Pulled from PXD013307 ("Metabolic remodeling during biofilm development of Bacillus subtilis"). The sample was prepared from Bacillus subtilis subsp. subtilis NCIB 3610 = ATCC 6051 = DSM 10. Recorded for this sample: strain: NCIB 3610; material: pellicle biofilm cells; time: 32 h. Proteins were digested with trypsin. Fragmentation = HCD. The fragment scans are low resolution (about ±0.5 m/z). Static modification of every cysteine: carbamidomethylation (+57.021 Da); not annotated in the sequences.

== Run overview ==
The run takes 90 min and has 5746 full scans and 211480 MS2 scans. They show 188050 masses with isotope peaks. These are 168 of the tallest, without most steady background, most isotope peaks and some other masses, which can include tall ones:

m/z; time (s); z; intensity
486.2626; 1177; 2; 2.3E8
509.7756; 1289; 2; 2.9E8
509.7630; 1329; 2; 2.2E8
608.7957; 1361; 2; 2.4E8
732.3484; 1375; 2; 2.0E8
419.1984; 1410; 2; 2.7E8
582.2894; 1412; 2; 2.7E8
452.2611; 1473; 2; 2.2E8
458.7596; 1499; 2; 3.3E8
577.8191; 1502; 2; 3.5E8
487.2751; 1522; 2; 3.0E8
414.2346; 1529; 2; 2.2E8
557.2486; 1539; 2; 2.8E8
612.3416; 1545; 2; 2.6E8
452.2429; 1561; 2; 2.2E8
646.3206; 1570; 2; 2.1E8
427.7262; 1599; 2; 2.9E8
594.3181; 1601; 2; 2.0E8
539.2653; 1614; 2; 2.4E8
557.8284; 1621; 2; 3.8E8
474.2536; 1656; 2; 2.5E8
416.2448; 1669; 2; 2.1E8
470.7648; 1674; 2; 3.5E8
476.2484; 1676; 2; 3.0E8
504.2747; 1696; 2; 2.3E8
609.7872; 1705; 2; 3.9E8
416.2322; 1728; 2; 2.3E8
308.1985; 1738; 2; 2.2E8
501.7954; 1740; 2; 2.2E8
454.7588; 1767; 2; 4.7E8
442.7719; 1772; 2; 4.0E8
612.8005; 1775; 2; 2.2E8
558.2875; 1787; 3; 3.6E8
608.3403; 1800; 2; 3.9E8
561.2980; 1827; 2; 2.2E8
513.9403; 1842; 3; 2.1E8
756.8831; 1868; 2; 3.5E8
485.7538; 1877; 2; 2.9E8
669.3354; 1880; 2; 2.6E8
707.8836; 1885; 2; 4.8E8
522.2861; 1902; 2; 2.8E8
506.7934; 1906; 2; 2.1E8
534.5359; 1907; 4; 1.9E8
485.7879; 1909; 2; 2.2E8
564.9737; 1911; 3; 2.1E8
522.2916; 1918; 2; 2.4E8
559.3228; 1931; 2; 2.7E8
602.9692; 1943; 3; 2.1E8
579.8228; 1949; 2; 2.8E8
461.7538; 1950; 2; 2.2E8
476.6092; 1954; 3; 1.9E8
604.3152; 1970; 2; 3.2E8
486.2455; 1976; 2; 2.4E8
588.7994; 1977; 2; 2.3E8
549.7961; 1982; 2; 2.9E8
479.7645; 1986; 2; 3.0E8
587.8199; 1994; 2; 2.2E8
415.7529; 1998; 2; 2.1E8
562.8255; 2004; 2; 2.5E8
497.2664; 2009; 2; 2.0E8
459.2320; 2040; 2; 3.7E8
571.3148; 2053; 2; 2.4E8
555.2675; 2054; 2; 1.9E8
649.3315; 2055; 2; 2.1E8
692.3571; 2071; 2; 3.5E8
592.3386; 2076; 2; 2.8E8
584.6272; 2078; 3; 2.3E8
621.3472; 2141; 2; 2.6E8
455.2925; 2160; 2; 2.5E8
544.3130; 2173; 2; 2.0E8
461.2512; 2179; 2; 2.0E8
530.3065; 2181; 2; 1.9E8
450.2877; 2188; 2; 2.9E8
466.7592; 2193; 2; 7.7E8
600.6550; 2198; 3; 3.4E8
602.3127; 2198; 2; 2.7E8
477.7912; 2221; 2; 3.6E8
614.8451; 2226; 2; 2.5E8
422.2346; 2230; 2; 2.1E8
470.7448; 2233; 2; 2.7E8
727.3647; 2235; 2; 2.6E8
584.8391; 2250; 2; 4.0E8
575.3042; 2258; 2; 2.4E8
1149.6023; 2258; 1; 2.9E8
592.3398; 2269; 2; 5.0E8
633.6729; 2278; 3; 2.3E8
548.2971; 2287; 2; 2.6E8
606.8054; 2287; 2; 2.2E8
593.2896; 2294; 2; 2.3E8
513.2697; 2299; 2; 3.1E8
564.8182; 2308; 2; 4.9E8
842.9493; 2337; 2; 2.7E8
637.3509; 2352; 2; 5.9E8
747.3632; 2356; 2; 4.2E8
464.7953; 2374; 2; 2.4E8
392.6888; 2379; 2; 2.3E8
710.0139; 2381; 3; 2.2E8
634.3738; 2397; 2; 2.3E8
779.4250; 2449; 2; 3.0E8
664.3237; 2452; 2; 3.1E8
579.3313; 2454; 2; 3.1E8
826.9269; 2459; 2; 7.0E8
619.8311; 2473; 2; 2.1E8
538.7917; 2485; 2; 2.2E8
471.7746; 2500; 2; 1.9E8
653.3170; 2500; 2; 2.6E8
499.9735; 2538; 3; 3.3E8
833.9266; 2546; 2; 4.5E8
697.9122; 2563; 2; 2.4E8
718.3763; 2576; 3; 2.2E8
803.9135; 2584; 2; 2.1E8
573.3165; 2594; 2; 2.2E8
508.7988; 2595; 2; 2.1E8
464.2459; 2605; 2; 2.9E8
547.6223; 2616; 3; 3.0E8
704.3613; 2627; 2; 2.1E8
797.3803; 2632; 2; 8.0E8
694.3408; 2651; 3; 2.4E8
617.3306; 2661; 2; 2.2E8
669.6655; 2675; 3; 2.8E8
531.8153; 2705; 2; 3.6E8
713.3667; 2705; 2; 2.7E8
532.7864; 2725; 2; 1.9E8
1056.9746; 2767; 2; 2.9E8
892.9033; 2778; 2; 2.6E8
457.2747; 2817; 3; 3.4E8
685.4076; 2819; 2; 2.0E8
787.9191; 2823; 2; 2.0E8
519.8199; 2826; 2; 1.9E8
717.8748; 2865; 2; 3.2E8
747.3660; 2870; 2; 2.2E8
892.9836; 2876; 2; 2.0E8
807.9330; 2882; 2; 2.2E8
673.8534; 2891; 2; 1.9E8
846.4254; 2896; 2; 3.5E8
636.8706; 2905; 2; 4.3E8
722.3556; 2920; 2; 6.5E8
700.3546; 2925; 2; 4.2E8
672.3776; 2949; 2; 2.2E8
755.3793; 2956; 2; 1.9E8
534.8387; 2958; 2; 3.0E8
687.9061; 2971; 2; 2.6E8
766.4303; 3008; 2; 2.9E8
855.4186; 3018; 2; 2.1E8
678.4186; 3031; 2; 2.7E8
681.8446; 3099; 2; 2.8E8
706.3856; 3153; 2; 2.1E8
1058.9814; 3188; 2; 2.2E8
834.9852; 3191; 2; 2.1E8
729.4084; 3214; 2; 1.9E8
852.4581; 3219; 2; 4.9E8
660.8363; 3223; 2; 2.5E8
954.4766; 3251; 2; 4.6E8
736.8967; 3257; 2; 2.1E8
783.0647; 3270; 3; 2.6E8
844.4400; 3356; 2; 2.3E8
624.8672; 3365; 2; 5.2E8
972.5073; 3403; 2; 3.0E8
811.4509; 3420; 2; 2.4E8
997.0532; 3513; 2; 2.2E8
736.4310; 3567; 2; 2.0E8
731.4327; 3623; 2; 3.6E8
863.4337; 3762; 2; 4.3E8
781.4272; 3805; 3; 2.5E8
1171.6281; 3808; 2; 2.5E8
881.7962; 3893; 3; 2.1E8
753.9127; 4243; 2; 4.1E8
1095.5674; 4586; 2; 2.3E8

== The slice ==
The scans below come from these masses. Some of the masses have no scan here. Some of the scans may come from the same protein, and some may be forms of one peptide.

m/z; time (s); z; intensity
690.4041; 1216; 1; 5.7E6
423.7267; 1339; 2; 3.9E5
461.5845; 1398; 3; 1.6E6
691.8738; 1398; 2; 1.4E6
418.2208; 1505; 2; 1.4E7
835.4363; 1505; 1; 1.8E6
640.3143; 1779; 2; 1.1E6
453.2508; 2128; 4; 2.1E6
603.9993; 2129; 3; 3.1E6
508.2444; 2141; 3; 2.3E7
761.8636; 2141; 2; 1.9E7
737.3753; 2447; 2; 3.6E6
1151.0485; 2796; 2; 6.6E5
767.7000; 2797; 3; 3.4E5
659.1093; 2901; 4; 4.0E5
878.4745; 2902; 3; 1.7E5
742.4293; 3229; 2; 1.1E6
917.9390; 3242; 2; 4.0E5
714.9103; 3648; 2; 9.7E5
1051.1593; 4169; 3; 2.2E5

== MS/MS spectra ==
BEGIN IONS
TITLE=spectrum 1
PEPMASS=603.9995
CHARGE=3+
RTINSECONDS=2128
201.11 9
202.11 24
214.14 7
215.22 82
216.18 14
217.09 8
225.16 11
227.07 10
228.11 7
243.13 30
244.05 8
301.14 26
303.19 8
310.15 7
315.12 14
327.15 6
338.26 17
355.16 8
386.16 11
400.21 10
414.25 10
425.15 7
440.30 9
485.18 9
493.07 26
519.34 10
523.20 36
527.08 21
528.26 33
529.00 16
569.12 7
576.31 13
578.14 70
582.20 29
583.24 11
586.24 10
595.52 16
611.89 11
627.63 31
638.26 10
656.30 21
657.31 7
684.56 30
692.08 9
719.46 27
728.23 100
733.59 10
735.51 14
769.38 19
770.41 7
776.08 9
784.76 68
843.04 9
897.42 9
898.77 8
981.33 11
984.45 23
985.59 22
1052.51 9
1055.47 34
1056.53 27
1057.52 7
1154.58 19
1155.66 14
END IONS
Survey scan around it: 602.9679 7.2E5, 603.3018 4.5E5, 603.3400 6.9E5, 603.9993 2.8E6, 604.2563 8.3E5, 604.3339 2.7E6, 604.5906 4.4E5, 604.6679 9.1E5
Ranking:
* EIISNVVASQIESHKR, 0.99
Annotated peaks:
mz,ion
215.22,a2
225.16,b2-H2O
243.13,b2
303.19,y2
425.15,b4-H2O
440.30,y3
519.34,y9-H2O++
523.20,y14+++
528.26,y9++
578.14,y10++ or b11++
627.63,y11++
638.26,b6-H2O or y5-H2O
656.30,y5 or b6
684.56,y12++
728.23,y13++
769.38,y6
770.41,y6 13C
784.76,y14++
897.42,y7
984.45,y8
1055.47,y9
1056.53,y9 13C
1154.58,y10 or b11

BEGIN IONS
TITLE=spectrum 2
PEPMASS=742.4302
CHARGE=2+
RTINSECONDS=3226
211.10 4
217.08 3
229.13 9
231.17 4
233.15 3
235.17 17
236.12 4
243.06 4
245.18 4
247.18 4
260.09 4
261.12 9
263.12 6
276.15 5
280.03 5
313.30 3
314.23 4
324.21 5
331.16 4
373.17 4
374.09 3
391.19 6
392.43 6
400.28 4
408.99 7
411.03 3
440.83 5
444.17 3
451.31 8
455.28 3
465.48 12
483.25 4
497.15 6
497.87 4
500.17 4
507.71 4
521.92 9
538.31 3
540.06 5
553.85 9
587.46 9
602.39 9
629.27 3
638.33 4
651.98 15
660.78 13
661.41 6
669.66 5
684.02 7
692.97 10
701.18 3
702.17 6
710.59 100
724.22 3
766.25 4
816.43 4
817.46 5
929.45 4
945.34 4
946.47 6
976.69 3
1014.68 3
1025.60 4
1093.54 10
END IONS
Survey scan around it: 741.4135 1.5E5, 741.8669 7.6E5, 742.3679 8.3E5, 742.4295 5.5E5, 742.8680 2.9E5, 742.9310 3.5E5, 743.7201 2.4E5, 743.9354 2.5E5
Ranking: unidentified

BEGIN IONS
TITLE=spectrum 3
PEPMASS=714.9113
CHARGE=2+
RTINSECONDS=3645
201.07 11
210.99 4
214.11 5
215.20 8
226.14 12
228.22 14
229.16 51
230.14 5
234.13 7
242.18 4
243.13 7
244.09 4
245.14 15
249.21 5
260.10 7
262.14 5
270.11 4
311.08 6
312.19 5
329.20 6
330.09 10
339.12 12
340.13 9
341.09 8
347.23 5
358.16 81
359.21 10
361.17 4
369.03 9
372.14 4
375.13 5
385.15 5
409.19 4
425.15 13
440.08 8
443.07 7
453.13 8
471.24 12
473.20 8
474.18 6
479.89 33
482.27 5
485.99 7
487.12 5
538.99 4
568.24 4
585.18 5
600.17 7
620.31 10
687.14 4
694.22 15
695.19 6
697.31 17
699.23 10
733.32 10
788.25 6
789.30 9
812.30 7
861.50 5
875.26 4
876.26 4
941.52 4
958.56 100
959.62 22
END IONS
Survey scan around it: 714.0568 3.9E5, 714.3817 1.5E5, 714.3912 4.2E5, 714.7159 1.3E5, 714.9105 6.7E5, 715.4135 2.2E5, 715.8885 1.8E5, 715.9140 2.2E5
Ranking:
* IDELPQLFNVLK, 0.99
Annotated peaks:
mz,ion
201.07,a2
210.99,b2-H2O
229.16,b2
242.18,y2-H2O
243.13,y2-NH3
260.10,y2
330.09,a3
358.16,b3
359.21,y3
453.13,b4-H2O
471.24,b4
473.20,y4
479.89,y8++
568.24,b5
620.31,y5
733.32,y6
861.50,y7
941.52,y8-NH3
958.56,y8
959.62,y8 13C

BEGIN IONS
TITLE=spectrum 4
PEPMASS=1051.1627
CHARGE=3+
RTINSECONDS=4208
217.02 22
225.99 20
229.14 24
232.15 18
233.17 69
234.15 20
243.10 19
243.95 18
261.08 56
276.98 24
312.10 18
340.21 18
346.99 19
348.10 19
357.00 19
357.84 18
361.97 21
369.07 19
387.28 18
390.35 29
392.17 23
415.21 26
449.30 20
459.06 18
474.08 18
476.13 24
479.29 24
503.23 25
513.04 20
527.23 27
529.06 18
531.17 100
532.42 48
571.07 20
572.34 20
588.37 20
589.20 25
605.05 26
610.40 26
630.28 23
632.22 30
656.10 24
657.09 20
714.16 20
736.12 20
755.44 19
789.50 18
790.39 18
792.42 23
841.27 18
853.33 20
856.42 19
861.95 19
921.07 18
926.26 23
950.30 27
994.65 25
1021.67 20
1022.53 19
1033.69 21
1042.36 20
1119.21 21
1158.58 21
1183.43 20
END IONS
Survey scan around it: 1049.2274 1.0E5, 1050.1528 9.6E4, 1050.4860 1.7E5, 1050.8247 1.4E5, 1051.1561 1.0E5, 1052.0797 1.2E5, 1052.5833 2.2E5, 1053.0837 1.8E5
Ranking: none found

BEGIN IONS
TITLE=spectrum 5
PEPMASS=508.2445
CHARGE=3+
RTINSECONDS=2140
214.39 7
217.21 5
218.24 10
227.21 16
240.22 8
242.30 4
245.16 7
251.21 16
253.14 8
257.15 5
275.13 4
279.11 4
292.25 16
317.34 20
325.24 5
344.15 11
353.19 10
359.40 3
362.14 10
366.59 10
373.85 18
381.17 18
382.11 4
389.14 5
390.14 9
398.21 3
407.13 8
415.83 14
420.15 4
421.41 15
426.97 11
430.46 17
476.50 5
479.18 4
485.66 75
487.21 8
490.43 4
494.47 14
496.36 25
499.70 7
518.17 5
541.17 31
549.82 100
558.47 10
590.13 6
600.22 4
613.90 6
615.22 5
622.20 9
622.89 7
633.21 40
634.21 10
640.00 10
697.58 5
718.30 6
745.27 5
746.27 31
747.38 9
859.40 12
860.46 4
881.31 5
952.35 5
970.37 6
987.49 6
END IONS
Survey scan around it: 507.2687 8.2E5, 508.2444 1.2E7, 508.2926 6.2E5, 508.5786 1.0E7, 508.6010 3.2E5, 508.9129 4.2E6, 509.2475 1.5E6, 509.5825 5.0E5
Ranking:
* EDYQQIIHDYAK, 0.99
Annotated peaks:
mz,ion
218.24,y2
245.16,b2
317.34,y5++
373.85,y6++
381.17,y3
382.11,y3 13C
389.14,b6++
390.14,b3-H2O
426.97,y10+++
430.46,y7++
479.18,y4-NH3
494.47,y8++
496.36,y4
518.17,b4-H2O
558.47,y9++
615.22,y5-H2O
633.21,y5
634.21,y5 13C
640.00,y10++
697.58,y11++
746.27,y6
747.38,y6 13C
859.40,y7
860.46,y7 13C
987.49,y8

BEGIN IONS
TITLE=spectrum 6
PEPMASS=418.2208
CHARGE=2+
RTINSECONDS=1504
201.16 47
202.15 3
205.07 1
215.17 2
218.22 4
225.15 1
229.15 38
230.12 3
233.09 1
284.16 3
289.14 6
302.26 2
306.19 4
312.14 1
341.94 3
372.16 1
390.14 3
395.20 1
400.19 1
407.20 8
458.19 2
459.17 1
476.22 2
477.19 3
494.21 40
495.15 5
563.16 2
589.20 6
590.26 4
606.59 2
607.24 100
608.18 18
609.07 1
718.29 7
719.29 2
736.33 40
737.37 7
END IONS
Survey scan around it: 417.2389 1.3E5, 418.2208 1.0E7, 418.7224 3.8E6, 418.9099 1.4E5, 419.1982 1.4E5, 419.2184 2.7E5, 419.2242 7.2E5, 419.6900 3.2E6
Ranking:
* VELSTMR, 0.99
Annotated peaks:
mz,ion
201.16,a2
229.15,b2
289.14,y2-NH3
306.19,y2
390.14,y3-NH3
407.20,y3
477.19,y4-NH3
494.21,y4
495.15,y4 13C
589.20,y5-H2O
607.24,y5
608.18,y5 13C
718.29,y6-H2O
736.33,y6
737.37,y6 13C

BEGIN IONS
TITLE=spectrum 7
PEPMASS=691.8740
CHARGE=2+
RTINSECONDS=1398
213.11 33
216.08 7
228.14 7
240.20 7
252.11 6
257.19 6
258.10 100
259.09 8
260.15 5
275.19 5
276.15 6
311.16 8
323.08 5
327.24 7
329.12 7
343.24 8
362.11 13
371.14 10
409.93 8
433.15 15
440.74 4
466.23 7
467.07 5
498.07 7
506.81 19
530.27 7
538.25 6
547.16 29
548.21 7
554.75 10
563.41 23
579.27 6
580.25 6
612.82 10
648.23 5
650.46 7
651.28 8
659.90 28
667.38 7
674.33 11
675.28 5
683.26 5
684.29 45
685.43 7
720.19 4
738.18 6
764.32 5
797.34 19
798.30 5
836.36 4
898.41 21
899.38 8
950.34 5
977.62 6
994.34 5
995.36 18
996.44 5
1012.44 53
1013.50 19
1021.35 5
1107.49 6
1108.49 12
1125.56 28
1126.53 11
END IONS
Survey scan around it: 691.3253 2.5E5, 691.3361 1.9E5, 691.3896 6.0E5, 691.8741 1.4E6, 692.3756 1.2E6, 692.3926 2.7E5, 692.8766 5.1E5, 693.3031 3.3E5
Ranking:
* SAVINTLHNASQK, 0.99
Annotated peaks:
mz,ion
240.20,b3-H2O
258.10,b3
275.19,y2
343.24,a4
362.11,y3
371.14,b4
433.15,y4
506.81,y9++
530.27,y5-NH3
547.16,y5
548.21,y5 13C
563.41,y10++
612.82,y11++
684.29,y6
685.43,y6 13C
797.34,y7
798.30,y7 13C
836.36,b8
898.41,y8
899.38,y8 13C
950.34,b9
994.34,y9-H2O
995.36,y9-NH3
996.44,y9-NH3 13C
1012.44,y9
1013.50,y9 13C
1021.35,b10
1107.49,y10-H2O
1108.49,b11
1125.56,y10
1126.53,y10 13C

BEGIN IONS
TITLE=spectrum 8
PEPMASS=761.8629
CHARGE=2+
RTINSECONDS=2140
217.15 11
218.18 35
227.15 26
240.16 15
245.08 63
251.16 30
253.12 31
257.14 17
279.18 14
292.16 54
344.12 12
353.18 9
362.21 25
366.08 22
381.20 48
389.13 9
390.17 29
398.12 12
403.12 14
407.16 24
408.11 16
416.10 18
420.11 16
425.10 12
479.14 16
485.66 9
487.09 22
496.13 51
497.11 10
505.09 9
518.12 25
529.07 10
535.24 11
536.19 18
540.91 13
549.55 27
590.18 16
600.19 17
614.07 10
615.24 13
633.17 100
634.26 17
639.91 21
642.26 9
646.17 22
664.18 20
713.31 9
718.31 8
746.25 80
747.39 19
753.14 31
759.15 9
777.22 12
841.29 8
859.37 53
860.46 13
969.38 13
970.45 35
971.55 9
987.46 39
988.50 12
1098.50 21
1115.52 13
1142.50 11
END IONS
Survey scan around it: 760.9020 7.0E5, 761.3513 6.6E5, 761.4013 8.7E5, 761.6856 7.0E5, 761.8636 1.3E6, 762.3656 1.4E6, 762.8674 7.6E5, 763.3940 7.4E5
The same neutral mass as scan 5, at another charge and at about the same time. Recurring here: scan 5's y2, y3, y4, y5, y6, y7, y8 and y10++.
Ranking:
* EDYQQIIHDYAK, 0.99
Annotated peaks:
mz,ion
217.15,a2
218.18,y2
245.08,b2
381.20,y3
390.17,b3-H2O
479.14,y4-NH3
496.13,y4
497.11,y4 13C
518.12,b4-H2O
536.19,b4
615.24,y5-H2O
633.17,y5
634.26,y5 13C
639.91,y10++
646.17,b5-H2O
664.18,b5
746.25,y6
747.39,y6 13C
753.14,precursor-H2O++
777.22,b6
859.37,y7
860.46,y7 13C
987.46,y8
988.50,y8 13C
1098.50,y9-NH3
1115.52,y9
1142.50,b9

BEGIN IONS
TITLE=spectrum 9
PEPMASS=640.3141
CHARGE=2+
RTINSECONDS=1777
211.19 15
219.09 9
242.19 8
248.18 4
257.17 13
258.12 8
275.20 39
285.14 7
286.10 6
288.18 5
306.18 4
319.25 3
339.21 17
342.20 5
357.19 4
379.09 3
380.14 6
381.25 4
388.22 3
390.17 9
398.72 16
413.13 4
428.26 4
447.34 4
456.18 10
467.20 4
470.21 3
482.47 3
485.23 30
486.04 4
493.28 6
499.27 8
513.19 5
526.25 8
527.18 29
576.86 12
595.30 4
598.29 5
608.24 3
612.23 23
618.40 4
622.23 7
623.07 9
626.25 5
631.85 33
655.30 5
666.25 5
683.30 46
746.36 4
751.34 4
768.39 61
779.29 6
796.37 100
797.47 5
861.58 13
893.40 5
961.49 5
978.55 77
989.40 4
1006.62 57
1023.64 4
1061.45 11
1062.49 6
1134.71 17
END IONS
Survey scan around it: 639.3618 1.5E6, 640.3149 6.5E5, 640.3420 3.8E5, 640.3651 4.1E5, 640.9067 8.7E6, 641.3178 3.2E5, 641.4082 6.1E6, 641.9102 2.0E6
Ranking:
* AM[Oxidation]SLDDLQAATK, 0.90
Annotated peaks:
mz,ion
219.09,b2
248.18,y2
288.18,b3-H2O
306.18,b3
319.25,y3
390.17,y4
746.36,y7
861.58,y8
961.49,b9
1061.45,y10
1062.49,y10 13C

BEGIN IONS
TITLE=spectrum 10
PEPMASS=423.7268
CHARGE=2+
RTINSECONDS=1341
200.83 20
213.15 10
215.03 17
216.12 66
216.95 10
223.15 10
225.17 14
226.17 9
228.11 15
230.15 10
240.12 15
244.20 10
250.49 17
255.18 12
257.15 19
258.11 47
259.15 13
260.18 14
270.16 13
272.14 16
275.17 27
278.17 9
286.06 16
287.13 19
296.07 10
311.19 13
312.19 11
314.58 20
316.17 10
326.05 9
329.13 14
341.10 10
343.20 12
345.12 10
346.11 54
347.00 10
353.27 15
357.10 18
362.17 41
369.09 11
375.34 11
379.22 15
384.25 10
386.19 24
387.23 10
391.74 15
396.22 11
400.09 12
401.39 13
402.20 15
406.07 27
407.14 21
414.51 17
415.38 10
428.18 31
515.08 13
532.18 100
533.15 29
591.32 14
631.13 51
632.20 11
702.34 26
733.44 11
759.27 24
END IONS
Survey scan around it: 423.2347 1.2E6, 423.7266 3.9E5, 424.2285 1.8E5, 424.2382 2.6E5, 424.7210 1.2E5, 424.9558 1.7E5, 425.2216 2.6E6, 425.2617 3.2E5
Ranking:
* SGAVWAQK, 0.99
Annotated peaks:
mz,ion
216.12,b3
275.17,y2
346.11,y3
532.18,y4
533.15,y4 13C
631.13,y5
632.20,y5 13C
702.34,y6
759.27,y7

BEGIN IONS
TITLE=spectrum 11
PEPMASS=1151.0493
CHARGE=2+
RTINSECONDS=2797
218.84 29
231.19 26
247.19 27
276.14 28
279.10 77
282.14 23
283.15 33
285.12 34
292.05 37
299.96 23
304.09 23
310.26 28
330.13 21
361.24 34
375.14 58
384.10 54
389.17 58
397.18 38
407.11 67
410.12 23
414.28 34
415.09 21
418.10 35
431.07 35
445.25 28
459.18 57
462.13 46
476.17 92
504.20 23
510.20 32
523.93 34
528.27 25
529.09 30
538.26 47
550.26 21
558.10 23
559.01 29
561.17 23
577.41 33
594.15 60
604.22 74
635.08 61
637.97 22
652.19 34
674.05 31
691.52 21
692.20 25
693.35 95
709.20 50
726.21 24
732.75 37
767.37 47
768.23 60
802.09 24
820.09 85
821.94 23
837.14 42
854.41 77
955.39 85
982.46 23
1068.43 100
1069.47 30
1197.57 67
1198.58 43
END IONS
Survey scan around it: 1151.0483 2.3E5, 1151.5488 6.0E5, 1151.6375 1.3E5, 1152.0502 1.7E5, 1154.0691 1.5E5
Ranking:
* GAYDMNGQPGLELTSYQSLTR, 0.99
Annotated peaks:
mz,ion
276.14,y2
292.05,b3
389.17,y3
407.11,b4
476.17,y4
538.26,b5
604.22,y5
652.19,b6
692.20,b7-NH3
709.20,b7
732.75,y13++
767.37,y6
837.14,b8
854.41,y7
955.39,y8
1068.43,y9
1069.47,y9 13C
1197.57,y10
1198.58,y10 13C

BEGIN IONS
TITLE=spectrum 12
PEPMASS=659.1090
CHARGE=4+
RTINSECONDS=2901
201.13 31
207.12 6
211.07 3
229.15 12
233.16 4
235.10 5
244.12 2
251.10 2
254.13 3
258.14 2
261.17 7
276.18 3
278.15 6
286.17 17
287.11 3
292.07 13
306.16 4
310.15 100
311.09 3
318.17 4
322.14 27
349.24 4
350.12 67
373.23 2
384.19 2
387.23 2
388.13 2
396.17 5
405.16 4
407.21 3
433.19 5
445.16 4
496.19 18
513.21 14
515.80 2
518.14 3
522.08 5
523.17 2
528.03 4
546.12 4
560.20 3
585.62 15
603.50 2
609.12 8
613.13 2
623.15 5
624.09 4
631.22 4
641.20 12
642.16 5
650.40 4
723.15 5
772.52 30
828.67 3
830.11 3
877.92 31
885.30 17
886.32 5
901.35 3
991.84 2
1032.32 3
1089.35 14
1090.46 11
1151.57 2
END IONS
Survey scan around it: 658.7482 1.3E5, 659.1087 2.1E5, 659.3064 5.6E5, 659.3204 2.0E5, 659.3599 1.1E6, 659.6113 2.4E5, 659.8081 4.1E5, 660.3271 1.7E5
Ranking:
* ALSFAYNIPLVGVHHIAGHIYANR, 0.90
Annotated peaks:
mz,ion
244.12,a3
254.13,b3-H2O
585.62,y16+++
772.52,y14++
877.92,y16++
901.35,y8
1151.57,y10

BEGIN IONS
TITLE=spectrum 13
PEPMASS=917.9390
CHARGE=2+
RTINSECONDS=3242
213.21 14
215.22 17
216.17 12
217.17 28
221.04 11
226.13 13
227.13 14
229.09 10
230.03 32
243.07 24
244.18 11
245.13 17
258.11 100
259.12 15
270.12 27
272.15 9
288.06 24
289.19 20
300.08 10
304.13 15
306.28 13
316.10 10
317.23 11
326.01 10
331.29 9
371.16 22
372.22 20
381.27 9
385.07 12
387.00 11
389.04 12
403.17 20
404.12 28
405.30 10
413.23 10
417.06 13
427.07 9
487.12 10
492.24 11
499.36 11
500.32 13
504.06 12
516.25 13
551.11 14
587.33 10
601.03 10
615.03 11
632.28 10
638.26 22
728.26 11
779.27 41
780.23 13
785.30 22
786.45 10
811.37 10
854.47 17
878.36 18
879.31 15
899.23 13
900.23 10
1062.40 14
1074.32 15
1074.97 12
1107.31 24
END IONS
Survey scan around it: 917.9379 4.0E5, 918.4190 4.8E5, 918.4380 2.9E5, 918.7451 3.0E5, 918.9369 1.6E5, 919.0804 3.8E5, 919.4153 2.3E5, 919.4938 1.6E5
Ranking:
* AWLEEGSYNFSFSGLK, 0.99
Annotated peaks:
mz,ion
230.03,a2
243.07,y2-NH3
258.11,b2
300.08,y3-NH3
317.23,y3
371.16,b3
404.12,y4
405.30,y4 13C
551.11,y5
638.26,y6
785.30,y7
786.45,y7 13C
899.23,y8
1062.40,y9

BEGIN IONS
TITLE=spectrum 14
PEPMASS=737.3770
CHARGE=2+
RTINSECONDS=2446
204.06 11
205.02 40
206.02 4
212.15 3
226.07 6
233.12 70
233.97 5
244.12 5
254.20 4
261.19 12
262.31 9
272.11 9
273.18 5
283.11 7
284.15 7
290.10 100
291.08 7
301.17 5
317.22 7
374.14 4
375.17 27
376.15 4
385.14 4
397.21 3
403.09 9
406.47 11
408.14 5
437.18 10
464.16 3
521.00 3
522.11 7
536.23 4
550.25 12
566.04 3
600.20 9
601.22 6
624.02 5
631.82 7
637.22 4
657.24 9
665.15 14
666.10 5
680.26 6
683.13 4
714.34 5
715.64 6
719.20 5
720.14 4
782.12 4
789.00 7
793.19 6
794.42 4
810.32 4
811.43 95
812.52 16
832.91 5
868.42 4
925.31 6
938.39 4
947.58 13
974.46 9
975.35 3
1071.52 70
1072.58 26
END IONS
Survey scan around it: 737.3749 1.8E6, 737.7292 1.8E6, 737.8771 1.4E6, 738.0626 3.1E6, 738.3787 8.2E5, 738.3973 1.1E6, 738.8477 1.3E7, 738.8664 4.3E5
Ranking:
* TMGLPYPGGPQIDK, 0.99
Annotated peaks:
mz,ion
205.02,a2
233.12,b2
244.12,y2-H2O
272.11,b3-H2O
290.10,b3
375.17,y3
376.15,y3 13C
385.14,b4-H2O
403.09,b4
406.47,y8++
536.23,y10++
600.20,y5
657.24,y6
714.34,y7
811.43,y8
812.52,y8 13C
974.46,y9
975.35,y9 13C
1071.52,y10
1072.58,y10 13C

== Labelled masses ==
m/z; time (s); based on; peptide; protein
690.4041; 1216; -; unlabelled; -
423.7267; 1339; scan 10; SGAVWAQK; tuaA
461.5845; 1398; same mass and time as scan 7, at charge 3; SAVINTLHNASQK; tsaD
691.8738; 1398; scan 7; SAVINTLHNASQK; tsaD
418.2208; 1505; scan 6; VELSTMR; yjzH
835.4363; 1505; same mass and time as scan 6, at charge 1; VELSTMR; yjzH
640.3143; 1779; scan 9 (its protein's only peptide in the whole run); AM[Oxidation]SLDDLQAATK; rodZ (rests on one peptide)
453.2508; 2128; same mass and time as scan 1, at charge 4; EIISNVVASQIESHKR; tsaD
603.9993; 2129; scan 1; EIISNVVASQIESHKR; tsaD
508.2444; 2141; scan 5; EDYQQIIHDYAK; yjzH
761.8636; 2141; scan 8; EDYQQIIHDYAK; yjzH
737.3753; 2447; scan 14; TMGLPYPGGPQIDK; tsaD
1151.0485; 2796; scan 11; GAYDMNGQPGLELTSYQSLTR; tsaD
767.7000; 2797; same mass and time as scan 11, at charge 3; GAYDMNGQPGLELTSYQSLTR; tsaD
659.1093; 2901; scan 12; ALSFAYNIPLVGVHHIAGHIYANR; tsaD
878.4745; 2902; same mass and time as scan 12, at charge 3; ALSFAYNIPLVGVHHIAGHIYANR; tsaD
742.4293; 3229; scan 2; unlabelled; -
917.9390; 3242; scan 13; AWLEEGSYNFSFSGLK; tsaD
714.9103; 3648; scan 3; IDELPQLFNVLK; tuaA
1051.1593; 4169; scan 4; unlabelled; -

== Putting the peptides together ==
- Scans 1, 7, 11, 12, 13 and 14: 6 peptides of tRNA N6-adenosine threonylcarbamoyltransferase (tsaD, O05518). These scans cover residues 29-44, 103-126, 177-190, 204-232 and 326-346 of its 346 residues.
- Scans 3 and 10: 2 peptides of Putative undecaprenyl-phosphate N-acetylgalactosaminyl 1-phosphate transferase (tuaA, O32274). These scans cover residues 97-104 and 121-132 of its 179 residues.
- Scans 5, 6 and 8: 2 peptides of Uncharacterized protein YjzH (yjzH, C0H3Z2). These scans cover residues 9-15 and 20-31 of its 64 residues.